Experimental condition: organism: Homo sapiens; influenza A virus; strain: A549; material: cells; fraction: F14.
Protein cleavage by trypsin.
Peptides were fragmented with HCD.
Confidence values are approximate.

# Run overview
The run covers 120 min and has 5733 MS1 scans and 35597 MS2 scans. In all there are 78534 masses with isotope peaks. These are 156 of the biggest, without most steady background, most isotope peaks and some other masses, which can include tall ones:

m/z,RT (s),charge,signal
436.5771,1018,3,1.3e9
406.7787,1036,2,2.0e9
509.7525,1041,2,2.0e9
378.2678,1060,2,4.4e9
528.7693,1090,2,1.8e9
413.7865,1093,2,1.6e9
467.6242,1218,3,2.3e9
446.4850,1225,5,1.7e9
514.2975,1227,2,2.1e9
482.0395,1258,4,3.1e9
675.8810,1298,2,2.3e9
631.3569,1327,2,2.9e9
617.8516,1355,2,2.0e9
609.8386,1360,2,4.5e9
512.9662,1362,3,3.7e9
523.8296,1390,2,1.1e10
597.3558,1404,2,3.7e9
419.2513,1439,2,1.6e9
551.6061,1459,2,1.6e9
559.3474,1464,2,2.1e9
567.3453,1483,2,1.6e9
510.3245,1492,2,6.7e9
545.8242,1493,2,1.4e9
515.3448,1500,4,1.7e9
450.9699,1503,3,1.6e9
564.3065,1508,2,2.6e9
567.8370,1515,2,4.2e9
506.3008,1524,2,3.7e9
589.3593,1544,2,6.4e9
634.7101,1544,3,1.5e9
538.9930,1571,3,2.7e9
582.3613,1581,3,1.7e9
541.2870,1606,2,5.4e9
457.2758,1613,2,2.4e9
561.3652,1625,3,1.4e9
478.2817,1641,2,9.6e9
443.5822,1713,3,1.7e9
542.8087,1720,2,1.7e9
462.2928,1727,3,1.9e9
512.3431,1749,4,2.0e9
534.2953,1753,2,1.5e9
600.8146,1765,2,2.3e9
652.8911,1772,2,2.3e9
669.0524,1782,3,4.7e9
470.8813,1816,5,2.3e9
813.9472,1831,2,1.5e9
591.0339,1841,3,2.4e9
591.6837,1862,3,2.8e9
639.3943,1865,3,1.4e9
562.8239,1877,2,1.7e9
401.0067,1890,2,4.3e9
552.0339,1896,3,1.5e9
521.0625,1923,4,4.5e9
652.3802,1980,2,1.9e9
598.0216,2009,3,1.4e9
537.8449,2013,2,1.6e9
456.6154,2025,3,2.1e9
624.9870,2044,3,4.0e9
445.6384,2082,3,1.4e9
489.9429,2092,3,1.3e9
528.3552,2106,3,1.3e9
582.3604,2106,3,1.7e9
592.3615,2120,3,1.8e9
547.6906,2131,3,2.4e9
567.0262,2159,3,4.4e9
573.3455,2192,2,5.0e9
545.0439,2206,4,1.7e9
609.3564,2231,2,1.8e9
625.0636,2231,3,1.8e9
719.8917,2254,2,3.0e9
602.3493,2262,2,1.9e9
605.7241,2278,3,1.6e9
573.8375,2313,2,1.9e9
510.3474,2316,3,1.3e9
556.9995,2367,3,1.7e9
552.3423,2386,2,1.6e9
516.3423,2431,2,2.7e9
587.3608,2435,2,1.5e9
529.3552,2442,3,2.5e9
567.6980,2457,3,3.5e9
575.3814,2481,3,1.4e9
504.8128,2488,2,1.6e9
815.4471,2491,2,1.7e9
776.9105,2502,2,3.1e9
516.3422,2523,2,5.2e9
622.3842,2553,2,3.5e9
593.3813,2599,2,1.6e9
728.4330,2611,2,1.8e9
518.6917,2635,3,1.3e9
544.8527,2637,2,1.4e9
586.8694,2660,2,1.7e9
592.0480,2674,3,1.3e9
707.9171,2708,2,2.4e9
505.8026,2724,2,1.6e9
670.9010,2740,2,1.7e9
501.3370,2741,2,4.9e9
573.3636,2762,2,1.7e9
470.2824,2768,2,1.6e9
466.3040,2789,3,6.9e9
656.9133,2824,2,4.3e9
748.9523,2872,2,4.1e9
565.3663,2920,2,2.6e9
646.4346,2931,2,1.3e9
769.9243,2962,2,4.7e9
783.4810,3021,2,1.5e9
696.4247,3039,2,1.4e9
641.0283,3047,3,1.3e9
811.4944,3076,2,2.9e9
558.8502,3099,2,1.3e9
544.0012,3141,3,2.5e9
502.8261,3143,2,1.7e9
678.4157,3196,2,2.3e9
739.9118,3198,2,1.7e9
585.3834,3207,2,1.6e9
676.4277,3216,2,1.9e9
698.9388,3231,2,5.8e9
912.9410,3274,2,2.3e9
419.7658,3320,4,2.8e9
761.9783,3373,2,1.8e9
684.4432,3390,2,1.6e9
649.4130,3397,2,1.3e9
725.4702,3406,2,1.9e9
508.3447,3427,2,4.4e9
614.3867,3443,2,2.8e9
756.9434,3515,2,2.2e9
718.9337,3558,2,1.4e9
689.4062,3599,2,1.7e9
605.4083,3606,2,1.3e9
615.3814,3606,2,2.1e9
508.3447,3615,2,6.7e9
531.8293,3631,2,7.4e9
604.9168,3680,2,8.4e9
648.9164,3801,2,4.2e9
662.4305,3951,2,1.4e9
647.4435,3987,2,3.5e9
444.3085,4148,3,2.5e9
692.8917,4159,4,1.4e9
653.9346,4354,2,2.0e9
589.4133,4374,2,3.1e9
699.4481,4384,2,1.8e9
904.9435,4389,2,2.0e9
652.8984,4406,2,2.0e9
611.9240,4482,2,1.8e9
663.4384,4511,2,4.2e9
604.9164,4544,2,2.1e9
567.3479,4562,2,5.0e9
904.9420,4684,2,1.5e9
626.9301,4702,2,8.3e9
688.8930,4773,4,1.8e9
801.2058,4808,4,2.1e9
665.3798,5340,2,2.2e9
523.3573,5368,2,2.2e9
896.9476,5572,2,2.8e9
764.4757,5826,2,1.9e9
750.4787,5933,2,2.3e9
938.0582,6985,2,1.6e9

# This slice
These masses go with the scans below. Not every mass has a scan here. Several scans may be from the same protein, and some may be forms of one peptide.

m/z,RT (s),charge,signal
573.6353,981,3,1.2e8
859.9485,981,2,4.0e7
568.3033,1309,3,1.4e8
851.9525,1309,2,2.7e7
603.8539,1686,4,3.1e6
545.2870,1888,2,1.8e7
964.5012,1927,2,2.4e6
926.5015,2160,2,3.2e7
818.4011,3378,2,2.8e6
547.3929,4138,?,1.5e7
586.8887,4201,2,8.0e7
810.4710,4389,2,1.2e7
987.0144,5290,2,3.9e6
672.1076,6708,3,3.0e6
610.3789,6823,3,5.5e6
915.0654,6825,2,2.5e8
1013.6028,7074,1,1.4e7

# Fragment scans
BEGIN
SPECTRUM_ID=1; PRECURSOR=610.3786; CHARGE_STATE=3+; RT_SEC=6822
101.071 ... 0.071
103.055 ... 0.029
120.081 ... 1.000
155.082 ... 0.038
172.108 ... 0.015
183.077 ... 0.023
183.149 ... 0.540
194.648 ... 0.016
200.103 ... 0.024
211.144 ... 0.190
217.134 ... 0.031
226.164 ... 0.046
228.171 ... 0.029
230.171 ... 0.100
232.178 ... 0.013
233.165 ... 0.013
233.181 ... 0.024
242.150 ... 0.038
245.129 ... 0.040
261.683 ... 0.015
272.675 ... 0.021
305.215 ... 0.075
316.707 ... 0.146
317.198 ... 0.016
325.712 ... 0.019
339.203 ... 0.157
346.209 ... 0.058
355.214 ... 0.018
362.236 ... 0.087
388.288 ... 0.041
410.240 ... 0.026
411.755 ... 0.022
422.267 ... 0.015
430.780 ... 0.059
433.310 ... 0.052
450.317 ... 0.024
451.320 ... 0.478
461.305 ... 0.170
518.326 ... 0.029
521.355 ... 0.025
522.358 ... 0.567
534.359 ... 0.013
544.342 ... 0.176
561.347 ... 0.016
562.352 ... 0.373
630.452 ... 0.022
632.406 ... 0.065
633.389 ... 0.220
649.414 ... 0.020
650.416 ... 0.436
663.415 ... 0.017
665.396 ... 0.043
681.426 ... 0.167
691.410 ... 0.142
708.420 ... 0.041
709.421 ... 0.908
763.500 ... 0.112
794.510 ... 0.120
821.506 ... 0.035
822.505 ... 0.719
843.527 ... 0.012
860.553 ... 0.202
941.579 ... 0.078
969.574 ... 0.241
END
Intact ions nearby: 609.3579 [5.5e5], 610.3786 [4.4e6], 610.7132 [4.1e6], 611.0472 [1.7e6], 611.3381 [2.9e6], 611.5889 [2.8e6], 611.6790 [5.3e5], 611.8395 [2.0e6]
Likeliest peptide: (tmtpro)-GVTFLFPIQAK(tmtpro) - 0.99
From: Nucleolar RNA helicase 2 (DDX21, Q9NR30)
Assignments:
Imm-Q	101.071
Imm-F	120.081
QA-CO internal	172.108
PI-CO internal	183.149
QA internal	200.103
PI internal	211.144
FP-CO internal	217.134
y1++	226.164
IQ internal	242.150
FP internal	245.129
y2++	261.683
intact tag	305.215
y3-NH3++	317.198
y3++	325.712
PIQ internal	339.203
b1	362.236
PIQA internal	410.240
y5-NH3++	422.267
y5++	430.780
a2	433.310
y1	451.320
b2	461.305
y2	522.358
a3	534.359
b3-H2O	544.342
b3	562.352
y3-H2O	632.406
y3-NH3	633.389
y3	650.416
a4	681.426
b4-H2O	691.410
b4	709.421
y4	763.500
a5	794.510
b5	822.505
y5-NH3	843.527
y5	860.553
a6	941.579
b6	969.574

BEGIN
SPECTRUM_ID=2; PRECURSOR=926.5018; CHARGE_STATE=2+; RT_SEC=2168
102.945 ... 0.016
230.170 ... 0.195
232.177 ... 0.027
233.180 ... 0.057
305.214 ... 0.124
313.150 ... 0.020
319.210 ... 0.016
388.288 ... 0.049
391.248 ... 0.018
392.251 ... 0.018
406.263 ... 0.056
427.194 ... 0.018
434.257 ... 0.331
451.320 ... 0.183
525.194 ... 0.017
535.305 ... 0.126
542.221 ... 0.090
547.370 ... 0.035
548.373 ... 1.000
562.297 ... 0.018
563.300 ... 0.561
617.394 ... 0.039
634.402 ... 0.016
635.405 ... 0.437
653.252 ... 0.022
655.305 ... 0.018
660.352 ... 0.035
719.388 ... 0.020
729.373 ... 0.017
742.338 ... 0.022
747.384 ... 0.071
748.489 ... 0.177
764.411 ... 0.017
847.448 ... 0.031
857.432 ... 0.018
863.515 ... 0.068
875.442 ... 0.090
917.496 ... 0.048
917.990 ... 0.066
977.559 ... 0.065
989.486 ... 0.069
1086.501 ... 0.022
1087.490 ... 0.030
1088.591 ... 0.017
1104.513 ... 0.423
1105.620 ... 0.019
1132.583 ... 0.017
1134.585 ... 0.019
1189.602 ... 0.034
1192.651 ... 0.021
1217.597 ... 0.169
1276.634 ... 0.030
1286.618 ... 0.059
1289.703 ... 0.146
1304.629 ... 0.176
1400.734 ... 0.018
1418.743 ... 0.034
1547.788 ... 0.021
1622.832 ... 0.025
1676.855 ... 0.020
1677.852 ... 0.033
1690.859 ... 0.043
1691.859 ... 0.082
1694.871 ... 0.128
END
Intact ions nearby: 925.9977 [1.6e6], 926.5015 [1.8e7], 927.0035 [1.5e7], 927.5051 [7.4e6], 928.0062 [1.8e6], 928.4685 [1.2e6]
Likeliest peptide: (tmtpro)-EEPSQNDISPK(tmtpro) - 0.99
From: Nucleolar RNA helicase 2 (DDX21, Q9NR30)
Assignments:
intact tag	305.214
PSQ internal	313.150
a1	406.263
PSQN internal	427.194
b1	434.257
y1	451.320
a2	535.305
PSQND internal	542.221
y2	548.373
b2	563.300
y3-H2O	617.394
y3	635.405
PSQNDI internal	655.305
b3	660.352
a4	719.388
b4-H2O	729.373
b4	747.384
y4	748.489
a5	847.448
b5-H2O	857.432
y5	863.515
b5	875.442
p-H2O++	917.496
p-NH3++	917.990
y6	977.559
b6	989.486
b7-H2O	1086.501
b7-NH3	1087.490
y7-NH3	1088.591
b7	1104.513
y7	1105.620
a8	1189.602
y8	1192.651
b8	1217.597
a9	1276.634
b9-H2O	1286.618
y9	1289.703
b9	1304.629
y10-H2O	1400.734
y10	1418.743

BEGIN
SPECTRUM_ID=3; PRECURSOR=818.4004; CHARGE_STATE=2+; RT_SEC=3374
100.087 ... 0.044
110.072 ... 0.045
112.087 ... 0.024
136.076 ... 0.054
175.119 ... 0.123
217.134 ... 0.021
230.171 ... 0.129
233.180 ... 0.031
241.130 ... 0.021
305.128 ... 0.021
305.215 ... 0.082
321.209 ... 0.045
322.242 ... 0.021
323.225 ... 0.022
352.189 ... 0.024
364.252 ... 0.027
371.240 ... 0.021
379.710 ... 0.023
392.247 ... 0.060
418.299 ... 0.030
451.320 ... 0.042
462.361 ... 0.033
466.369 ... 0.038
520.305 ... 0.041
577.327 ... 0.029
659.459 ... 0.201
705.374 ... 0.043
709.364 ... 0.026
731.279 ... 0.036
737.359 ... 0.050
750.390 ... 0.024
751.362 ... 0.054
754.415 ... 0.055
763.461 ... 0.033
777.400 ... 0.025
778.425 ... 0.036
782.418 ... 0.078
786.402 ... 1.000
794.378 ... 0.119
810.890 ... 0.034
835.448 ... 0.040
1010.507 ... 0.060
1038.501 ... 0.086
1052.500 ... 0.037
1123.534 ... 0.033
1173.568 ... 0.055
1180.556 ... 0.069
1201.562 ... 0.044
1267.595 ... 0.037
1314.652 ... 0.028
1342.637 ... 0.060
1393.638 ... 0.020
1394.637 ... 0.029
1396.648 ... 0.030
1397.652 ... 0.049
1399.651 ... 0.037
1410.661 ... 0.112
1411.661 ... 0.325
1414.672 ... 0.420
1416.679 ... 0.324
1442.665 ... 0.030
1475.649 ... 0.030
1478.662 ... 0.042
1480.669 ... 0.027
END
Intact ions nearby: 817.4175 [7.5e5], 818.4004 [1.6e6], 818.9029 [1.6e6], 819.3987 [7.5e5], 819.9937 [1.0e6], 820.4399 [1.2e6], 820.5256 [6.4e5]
Likeliest peptide: (tmtpro)-SGAGC(cam)GPFYLM(ox)R - 0.90
From: Mediator of RNA polymerase II transcription subunit 19 (MED19, A0JLT2)
Assignments:
Imm-R-NH3	112.087
Imm-Y	136.076
y1	175.119
y2-NH3	305.128
intact tag	305.215
a1	364.252
y3-CH4SO	371.240
b1	392.247
b3	520.305
b4	577.327
a5	709.364
b5	737.359
y6-CH4SO	778.425
p-CH4SO++	786.402
b6	794.378
y7-CH4SO	835.448
a8	1010.507
b8	1038.501
y9-CH4SO	1052.500
y10-CH4SO	1123.534
a9	1173.568
y11-CH4SO	1180.556
b9	1201.562
b10	1314.652

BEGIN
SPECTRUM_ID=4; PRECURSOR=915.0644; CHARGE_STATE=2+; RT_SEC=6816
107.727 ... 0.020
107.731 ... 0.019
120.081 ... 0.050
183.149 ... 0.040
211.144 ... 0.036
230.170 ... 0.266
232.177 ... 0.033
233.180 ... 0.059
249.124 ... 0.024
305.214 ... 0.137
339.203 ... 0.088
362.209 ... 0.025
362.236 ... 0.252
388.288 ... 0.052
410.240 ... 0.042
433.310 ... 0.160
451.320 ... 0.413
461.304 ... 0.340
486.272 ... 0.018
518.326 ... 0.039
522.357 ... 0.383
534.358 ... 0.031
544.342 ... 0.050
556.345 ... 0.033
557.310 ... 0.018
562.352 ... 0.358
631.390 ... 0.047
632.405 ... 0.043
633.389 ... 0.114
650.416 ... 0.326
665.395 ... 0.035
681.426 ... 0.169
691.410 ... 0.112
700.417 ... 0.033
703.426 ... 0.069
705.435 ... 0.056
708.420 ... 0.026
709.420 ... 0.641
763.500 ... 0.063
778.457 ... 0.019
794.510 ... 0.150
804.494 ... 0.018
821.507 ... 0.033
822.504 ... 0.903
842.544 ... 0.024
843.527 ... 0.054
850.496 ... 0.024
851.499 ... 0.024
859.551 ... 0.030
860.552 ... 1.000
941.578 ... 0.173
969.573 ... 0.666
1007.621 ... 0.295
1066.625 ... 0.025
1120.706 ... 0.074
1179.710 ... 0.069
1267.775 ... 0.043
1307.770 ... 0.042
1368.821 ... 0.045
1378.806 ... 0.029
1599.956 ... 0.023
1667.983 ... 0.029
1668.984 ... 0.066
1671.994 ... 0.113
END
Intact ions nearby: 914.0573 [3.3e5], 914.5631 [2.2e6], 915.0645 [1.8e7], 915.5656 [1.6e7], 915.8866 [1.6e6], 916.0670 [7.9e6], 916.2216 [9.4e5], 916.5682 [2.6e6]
Same neutral mass as scan 1, in a different charge state and at about the same time. Shared peaks include scan 1's b4, b5, b6, y1, y2, y3, y4 and y5.
Likeliest peptide: (tmtpro)-GVTFLFPIQAK(tmtpro) - 0.99
From: Nucleolar RNA helicase 2 (DDX21, Q9NR30)
Assignments:
Imm-F	120.081
PI-CO internal	183.149
PI internal	211.144
TF internal	249.124
intact tag	305.214
PIQ internal	339.203
TFL internal	362.209
b1	362.236
PIQA internal	410.240
a2	433.310
y1	451.320
b2	461.304
FPIQ internal	486.272
y2	522.357
a3	534.358
b3-H2O	544.342
b3	562.352
y3-H2O	632.405
y3-NH3	633.389
y3	650.416
a4	681.426
b4-H2O	691.410
b4	709.420
y4	763.500
a5	794.510
b5-H2O	804.494
b5	822.504
y5-NH3	843.527
y5	860.552
a6	941.578
b6	969.573
y6	1007.621
b7	1066.625
y7	1120.706
b8	1179.710
y8	1267.775
b9	1307.770
y9	1368.821
b10	1378.806

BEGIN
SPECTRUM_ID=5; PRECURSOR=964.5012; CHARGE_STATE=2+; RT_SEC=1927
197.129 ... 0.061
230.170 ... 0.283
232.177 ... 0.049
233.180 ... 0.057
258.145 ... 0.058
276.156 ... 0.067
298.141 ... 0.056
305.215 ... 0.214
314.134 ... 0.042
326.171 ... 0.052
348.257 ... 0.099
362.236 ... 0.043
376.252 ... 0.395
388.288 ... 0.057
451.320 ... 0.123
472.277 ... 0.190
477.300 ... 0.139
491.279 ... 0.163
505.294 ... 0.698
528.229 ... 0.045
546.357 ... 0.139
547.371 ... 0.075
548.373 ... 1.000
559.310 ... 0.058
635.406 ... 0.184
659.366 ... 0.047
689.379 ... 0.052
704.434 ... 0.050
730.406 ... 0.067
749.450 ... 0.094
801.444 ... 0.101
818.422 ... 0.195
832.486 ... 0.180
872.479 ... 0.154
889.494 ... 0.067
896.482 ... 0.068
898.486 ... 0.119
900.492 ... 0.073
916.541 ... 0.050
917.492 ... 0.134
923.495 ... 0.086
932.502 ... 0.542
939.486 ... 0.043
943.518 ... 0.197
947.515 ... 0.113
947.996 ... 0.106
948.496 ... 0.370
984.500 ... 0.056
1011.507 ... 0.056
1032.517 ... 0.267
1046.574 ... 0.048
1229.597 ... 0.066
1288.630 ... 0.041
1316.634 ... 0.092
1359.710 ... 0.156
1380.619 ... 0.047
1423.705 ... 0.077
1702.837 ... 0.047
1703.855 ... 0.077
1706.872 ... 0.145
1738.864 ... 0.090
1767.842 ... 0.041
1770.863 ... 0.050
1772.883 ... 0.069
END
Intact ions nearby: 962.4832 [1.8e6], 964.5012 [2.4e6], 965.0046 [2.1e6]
Likeliest peptide: (tmtpro)-AEPSEVDM(ox)NSPK(tmtpro) - 0.99
From: Nucleolar RNA helicase 2 (DDX21, Q9NR30)
Assignments:
intact tag	305.215
EPS internal	314.134
a1	348.257
b1	376.252
y1	451.320
a2	477.300
b2	505.294
PSEVD internal	528.229
y2	548.373
y3	635.406
b4	689.379
y4	749.450
b5	818.422
y5-CH4SO	832.486
a6	889.494
y5	896.482
b6	917.492
p-CH4SO++	932.502
y6-CH4SO	947.515
y6	1011.507
b7	1032.517
y7-CH4SO	1046.574
b9-CH4SO	1229.597
b10-CH4SO	1316.634
y10-CH4SO	1359.710
b10	1380.619
y10	1423.705

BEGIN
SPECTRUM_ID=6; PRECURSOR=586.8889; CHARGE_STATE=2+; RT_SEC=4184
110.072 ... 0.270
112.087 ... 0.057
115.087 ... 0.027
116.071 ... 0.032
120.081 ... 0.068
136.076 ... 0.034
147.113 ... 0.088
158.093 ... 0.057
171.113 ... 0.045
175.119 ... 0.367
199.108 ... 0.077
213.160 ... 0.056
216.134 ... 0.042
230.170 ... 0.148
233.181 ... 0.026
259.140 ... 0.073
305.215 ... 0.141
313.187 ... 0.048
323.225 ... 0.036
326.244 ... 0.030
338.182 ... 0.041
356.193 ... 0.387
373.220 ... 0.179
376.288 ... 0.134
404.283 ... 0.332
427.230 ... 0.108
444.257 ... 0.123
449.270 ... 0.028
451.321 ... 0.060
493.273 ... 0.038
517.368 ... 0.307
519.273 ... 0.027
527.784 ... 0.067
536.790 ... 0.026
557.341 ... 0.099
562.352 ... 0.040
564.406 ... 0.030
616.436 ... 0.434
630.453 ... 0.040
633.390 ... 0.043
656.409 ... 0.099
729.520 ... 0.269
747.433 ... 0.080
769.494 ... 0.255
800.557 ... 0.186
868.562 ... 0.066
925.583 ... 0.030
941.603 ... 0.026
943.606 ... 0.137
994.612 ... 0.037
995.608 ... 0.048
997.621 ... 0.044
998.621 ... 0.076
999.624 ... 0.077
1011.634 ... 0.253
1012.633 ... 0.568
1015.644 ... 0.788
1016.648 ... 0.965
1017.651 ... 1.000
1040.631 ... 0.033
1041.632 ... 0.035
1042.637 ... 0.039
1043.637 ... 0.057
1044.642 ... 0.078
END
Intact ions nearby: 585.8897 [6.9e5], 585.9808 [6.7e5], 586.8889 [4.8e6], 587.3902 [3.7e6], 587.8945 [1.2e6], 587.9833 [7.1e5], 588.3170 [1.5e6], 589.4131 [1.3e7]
Likeliest peptide: (tmtpro)-VLVLAPTR - 0.99
From: Nucleolar RNA helicase 2 (DDX21, Q9NR30) (or a close relative)
Assignments:
Imm-R-NH3	112.087
y1-NH3	158.093
y1	175.119
y2-NH3	259.140
intact tag	305.215
LVL internal	326.244
y3-NH3	356.193
y3	373.220
a1	376.288
b1	404.283
y4-NH3	427.230
y4	444.257
b2	517.368
y5	557.341
b3	616.436
y6	656.409
b4	729.520
y7	769.494
b5	800.557

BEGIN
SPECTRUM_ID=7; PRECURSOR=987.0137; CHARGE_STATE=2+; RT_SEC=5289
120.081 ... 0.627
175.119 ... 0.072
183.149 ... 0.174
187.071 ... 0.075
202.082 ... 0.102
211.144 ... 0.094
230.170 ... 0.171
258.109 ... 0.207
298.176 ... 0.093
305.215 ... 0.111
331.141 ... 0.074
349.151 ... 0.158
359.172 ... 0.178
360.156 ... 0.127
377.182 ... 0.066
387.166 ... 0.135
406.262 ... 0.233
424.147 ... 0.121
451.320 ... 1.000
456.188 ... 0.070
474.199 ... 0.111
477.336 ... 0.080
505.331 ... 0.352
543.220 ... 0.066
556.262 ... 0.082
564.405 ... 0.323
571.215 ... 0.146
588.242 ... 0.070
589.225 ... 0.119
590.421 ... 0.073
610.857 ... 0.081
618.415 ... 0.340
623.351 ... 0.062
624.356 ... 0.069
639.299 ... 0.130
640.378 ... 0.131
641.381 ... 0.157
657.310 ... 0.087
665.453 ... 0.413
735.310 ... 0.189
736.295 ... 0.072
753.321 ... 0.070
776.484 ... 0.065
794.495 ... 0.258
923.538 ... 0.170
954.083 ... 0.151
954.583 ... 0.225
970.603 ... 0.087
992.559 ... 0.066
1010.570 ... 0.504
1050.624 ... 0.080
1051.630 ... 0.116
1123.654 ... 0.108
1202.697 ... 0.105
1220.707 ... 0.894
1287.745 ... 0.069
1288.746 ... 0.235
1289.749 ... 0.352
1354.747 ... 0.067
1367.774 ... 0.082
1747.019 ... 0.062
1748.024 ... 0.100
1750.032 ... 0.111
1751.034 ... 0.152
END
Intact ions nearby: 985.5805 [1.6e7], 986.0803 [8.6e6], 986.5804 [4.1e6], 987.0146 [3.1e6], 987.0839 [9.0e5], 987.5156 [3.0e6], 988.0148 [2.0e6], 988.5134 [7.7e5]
Likeliest peptide: EGAFSNFPISEETIK(tmtpro) - 0.99
From: Nucleolar RNA helicase 2 (DDX21, Q9NR30) (or a close relative)
Assignments:
Imm-F	120.081
PI-CO internal	183.149
b2	187.071
SN internal	202.082
PI internal	211.144
b3	258.109
PIS internal	298.176
intact tag	305.215
FSN-H2O internal	331.141
FSN internal	349.151
NFP internal	359.172
b4-H2O	387.166
y1	451.320
b5-H2O	474.199
PISEE internal	556.262
y2	564.405
b6-H2O	588.242
b6-NH3	589.225
y8++	610.857
PISEET internal	657.310
y3	665.453
b7-H2O	735.310
b7-NH3	736.295
b7	753.321
y4-H2O	776.484
y4	794.495
y5	923.538
y6-H2O	992.559
y6	1010.570
y7	1123.654
y8-H2O	1202.697
y8	1220.707
y9	1367.774

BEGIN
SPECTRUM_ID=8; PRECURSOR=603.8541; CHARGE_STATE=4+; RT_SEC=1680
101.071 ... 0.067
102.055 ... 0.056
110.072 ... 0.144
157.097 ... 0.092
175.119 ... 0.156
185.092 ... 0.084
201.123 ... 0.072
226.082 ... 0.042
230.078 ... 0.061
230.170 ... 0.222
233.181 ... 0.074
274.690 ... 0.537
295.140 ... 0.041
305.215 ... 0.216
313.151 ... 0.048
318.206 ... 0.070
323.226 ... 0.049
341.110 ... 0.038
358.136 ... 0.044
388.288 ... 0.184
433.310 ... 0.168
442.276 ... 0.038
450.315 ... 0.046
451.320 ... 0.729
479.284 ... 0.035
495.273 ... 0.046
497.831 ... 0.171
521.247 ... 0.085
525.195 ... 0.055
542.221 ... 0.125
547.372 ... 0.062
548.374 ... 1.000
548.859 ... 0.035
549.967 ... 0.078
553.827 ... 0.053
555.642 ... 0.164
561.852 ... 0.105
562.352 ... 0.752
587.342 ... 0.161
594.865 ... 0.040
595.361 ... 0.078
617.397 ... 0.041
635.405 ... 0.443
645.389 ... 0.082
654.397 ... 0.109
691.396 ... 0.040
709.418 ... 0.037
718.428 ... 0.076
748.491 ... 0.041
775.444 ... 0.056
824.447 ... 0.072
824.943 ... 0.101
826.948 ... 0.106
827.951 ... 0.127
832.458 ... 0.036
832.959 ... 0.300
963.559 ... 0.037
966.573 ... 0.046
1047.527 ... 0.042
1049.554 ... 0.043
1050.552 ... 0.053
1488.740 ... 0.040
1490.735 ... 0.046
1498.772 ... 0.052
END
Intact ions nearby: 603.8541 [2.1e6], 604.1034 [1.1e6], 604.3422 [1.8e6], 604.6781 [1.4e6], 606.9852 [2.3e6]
Compared with scan 2, the neutral mass is about 560.40 Da heavier. Recurring here: scan 2's y1, y2, y3 and y4.
Likeliest peptide: (tmtpro)-KK(tmtpro)EEPSQNDISPK(tmtpro) - 0.90 / K(tmtpro)K(tmtpro)EEPSQNDISPK(tmtpro) - 0.10
The peaks do not settle the modification site.
From: Nucleolar RNA helicase 2 (DDX21, Q9NR30)
Assignments under the best match:
Imm-Q	101.071
Imm-E	102.055
PS-CO internal	157.097
PS internal	185.092
IS internal	201.123
ND internal	230.078
y2++	274.690
PSQ-H2O internal	295.140
intact tag	305.215
PSQ internal	313.151
y3++	318.206
QND internal	358.136
b1	433.310
y1	451.320
b7+++	479.284
b3++	497.831
PSQND internal	542.221
y2	548.374
b9+++	555.642
b4++	562.352
y3-H2O	617.397
y3	635.405
b6-H2O++	645.389
b6++	654.397
K(tmtpro)EE internal	691.396
b7-H2O++	709.418
b7++	718.428
y4	748.491
b8++	775.444
b9-NH3++	824.447
b9-NH3++ 13C	824.943
b9++	832.959

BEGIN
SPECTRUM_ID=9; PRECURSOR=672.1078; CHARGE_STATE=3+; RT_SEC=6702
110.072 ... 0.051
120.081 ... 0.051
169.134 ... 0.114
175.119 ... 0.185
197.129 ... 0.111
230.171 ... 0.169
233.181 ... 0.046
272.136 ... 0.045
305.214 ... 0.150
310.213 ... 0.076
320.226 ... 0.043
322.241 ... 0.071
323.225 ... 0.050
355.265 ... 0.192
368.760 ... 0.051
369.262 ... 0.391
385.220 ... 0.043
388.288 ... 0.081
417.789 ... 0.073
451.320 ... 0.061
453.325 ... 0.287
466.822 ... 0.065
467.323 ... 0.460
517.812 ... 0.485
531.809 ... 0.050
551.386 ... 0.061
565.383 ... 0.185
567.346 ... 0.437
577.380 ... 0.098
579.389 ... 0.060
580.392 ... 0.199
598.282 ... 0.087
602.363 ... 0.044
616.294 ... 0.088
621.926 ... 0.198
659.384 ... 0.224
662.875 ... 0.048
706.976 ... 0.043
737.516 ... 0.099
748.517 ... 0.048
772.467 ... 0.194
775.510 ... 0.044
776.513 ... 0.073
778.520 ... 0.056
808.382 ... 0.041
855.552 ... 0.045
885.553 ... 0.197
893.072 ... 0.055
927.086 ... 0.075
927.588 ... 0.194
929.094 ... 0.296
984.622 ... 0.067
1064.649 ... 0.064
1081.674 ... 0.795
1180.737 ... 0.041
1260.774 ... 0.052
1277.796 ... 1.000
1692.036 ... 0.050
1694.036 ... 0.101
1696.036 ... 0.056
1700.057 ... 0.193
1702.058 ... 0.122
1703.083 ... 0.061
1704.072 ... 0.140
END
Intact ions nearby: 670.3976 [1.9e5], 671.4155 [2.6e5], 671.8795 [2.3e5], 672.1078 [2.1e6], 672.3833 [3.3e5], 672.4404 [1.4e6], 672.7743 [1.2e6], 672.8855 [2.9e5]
Likeliest peptide: (tmtpro)-K(tmtpro)PVPVLLGSLLNR - 0.99
From: NACHT, LRR and PYD domains-containing protein 2 (NLRP2, Q9NX02)
Assignments:
PV-CO internal	169.134
y1	175.119
PV internal	197.129
y2-NH3	272.136
intact tag	305.214
PVL internal	310.213
b1++	369.262
y3-NH3	385.220
b2++	417.789
b3++	467.323
b5++	565.383
y5	602.363
b6++	621.926
y6	659.384
b8++	706.976
b1	737.516
y7	772.467
y8	885.553
y9	984.622
y10-NH3	1064.649
y10	1081.674
y11	1180.737
y12-NH3	1260.774
y12	1277.796

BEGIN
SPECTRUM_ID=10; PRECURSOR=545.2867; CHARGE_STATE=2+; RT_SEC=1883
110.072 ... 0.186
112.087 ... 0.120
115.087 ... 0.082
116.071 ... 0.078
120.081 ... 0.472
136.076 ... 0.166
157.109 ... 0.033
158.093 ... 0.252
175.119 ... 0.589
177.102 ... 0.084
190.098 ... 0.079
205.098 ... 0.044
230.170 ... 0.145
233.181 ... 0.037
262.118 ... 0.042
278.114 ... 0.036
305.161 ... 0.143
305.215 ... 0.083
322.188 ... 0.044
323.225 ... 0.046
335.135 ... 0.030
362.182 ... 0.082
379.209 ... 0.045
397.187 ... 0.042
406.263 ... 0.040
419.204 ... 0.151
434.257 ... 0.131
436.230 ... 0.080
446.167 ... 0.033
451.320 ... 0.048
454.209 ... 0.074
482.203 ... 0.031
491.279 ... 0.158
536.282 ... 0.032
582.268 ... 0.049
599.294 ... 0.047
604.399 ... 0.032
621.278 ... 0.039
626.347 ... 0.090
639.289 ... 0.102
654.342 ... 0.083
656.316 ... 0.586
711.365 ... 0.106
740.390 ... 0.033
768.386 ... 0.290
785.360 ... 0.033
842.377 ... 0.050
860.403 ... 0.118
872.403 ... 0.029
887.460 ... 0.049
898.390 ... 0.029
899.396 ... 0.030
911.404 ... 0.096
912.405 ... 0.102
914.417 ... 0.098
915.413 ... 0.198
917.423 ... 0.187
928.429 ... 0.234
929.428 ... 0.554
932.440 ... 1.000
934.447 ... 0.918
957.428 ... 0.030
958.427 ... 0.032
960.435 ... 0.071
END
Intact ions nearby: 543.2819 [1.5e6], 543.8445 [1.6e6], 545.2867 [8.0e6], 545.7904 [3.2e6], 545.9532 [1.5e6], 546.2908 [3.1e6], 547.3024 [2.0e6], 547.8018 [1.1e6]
Likeliest peptide: (tmtpro)-EGYGGFR - 0.99
From: Nucleolar RNA helicase 2 (DDX21, Q9NR30)
Assignments:
Imm-R-NH3	112.087
Imm-F	120.081
Imm-Y	136.076
y1-H2O	157.109
y1-NH3	158.093
y1	175.119
GF-CO internal	177.102
GF internal	205.098
GGF internal	262.118
GYG internal	278.114
y2-NH3	305.161
intact tag	305.215
y2	322.188
GYGG internal	335.135
y3-NH3	362.182
y3	379.209
a1	406.263
y4-NH3	419.204
b1	434.257
y4	436.230
b2	491.279
p-H2O++	536.282
y5-NH3	582.268
y5	599.294
a3	626.347
y6-NH3	639.289
b3	654.342
y6	656.316
b4	711.365
a5	740.390
b5	768.386

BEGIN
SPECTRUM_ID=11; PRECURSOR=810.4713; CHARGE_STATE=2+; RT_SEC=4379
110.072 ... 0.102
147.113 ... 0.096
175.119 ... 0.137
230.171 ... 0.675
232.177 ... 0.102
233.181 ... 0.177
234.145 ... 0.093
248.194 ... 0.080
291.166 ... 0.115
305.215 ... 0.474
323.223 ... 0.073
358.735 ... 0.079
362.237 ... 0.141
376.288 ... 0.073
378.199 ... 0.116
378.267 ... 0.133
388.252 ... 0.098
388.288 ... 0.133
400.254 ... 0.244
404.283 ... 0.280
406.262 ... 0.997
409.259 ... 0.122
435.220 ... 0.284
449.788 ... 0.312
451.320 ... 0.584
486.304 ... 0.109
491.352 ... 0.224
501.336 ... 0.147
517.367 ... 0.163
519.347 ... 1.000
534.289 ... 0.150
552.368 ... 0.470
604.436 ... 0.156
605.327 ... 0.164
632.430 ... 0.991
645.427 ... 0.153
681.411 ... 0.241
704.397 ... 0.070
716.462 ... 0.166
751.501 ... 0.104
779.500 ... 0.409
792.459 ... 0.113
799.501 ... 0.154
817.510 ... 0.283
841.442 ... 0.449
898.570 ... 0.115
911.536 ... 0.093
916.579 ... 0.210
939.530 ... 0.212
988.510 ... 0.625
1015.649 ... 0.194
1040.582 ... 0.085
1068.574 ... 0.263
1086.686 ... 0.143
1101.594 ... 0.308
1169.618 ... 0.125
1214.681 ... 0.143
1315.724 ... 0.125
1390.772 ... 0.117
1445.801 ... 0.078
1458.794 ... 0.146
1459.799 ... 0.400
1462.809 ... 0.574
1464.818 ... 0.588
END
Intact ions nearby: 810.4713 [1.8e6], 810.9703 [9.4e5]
Likeliest peptide: (tmtpro)-TIIFC(cam)ETK(tmtpro) - 0.99
From: Nucleolar RNA helicase 2 (DDX21, Q9NR30)
Assignments:
intact tag	305.215
a1	378.267
b1	406.262
y1	451.320
a2	491.352
b2-H2O	501.336
b2	519.347
y2	552.368
a3	604.436
b3	632.430
y3	681.411
a4	751.501
b4	779.500
y4	841.442
a5	911.536
b5	939.530
y5	988.510
a6	1040.582
b6	1068.574
y6	1101.594
b7	1169.618
y7	1214.681

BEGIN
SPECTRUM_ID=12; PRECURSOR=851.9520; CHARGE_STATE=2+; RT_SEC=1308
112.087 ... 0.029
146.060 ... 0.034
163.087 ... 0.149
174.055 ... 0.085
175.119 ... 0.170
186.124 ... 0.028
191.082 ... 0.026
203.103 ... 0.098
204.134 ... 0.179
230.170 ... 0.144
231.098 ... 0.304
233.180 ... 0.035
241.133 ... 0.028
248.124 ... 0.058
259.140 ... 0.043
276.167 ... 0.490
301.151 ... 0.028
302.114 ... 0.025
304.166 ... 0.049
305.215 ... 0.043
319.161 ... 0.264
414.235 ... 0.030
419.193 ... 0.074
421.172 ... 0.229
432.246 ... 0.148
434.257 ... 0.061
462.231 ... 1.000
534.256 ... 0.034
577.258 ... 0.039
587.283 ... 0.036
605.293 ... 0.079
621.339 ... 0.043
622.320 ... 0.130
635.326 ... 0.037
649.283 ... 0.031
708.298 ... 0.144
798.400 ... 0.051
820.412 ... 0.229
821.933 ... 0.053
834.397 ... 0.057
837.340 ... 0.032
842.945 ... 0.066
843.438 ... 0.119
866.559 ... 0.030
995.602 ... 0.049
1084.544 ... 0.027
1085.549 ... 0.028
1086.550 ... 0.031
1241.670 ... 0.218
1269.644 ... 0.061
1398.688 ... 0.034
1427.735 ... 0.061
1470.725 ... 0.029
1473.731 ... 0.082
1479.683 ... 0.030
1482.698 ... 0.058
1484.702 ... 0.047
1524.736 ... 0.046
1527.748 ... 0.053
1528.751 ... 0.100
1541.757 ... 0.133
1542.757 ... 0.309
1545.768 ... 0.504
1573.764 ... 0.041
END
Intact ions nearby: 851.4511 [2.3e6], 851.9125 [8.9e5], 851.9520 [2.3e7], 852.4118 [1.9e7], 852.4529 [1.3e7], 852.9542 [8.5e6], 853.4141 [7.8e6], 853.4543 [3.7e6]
Likeliest peptide: (tmtpro)-EK(tmtpro)EMN(deam)GETR - 0.99
From: Nucleolar RNA helicase 2 (DDX21, Q9NR30)
Assignments:
Imm-R-NH3	112.087
y1	175.119
y2-NH3	259.140
y2	276.167
intact tag	305.215
b1	434.257
y4	462.231
y5	577.258
b5++	621.339
y8++	635.326
y6	708.298
y7	837.340
p-H2O++	842.945
p-NH3++	843.438
b2	866.559
b3	995.602
b5	1241.670
y8	1269.644
b7	1427.735

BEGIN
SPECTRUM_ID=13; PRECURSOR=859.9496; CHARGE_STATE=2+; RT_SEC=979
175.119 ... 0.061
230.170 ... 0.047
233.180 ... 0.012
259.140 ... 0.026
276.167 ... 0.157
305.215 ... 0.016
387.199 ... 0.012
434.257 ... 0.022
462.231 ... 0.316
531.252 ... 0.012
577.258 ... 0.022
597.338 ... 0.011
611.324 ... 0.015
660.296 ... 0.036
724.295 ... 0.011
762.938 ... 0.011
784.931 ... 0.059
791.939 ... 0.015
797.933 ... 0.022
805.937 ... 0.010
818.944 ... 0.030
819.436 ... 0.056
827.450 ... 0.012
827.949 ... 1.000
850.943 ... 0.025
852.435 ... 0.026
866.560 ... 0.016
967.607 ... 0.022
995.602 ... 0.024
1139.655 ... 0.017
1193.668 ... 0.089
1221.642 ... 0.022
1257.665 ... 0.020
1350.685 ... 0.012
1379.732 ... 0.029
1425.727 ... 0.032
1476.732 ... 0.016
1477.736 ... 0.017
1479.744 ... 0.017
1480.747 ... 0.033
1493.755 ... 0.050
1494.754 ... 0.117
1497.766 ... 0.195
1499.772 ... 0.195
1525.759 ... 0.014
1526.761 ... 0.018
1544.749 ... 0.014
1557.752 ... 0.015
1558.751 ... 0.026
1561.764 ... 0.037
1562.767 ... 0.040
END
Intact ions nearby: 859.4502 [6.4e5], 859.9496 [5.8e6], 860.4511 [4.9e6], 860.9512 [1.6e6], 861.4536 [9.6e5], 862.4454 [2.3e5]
Against scan 12, the neutral mass is about 16.00 Da heavier. Shared peaks include scan 12's b1, b2, b3, y1, y2, y4 and y5. Moved by the same mass: that scan's b5 to 1257.665, y6 to 724.295.
Likeliest peptide: (tmtpro)-EK(tmtpro)EM(ox)N(deam)GETR - 0.99
From: Nucleolar RNA helicase 2 (DDX21, Q9NR30)
Assignments:
y1	175.119
y2-NH3	259.140
y2	276.167
intact tag	305.215
y3-H2O	387.199
b1	434.257
y4	462.231
y5	577.258
y6-CH4SO	660.296
y6	724.295
p-CH4SO++	827.949
p-H2O++	850.943
b2	866.560
a3	967.607
b3	995.602
b5-CH4SO	1193.668
y8-CH4SO	1221.642
b5	1257.665
b7-CH4SO	1379.732
b7-H2O	1425.727
b8-H2O	1526.761

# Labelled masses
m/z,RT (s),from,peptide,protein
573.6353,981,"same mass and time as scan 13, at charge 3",(tmtpro)-EK(tmtpro)EM(ox)N(deam)GETR,DDX21
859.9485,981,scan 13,(tmtpro)-EK(tmtpro)EM(ox)N(deam)GETR,DDX21
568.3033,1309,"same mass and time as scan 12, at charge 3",(tmtpro)-EK(tmtpro)EMN(deam)GETR,DDX21
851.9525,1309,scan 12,(tmtpro)-EK(tmtpro)EMN(deam)GETR,DDX21
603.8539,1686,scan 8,(tmtpro)-KK(tmtpro)EEPSQNDISPK(tmtpro) (site uncertain),DDX21
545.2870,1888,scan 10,(tmtpro)-EGYGGFR,DDX21
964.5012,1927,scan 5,(tmtpro)-AEPSEVDM(ox)NSPK(tmtpro),DDX21
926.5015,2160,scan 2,(tmtpro)-EEPSQNDISPK(tmtpro),DDX21
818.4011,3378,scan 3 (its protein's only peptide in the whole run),(tmtpro)-SGAGC(cam)GPFYLM(ox)R,MED19 (rests on one peptide)
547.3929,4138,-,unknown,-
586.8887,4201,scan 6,(tmtpro)-VLVLAPTR,DDX21 (or a close relative)
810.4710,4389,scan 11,(tmtpro)-TIIFC(cam)ETK(tmtpro),DDX21
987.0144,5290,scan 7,EGAFSNFPISEETIK(tmtpro),DDX21 (or a close relative)
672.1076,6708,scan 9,(tmtpro)-K(tmtpro)PVPVLLGSLLNR,NLRP2
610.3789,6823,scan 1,(tmtpro)-GVTFLFPIQAK(tmtpro),DDX21
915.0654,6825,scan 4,(tmtpro)-GVTFLFPIQAK(tmtpro),DDX21
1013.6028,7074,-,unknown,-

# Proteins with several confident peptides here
- Scans 1, 2, 4, 5, 6, 7, 8, 10, 11, 12 and 13: 9 peptides of Nucleolar RNA helicase 2 (DDX21, Q9NR30). These scans cover residues 62-73, 79-91, 136-144, 185-199, 205-215, 263-270, 441-448 and 719-725 of its 783 residues. 2 of the peptides could also come from a close relative.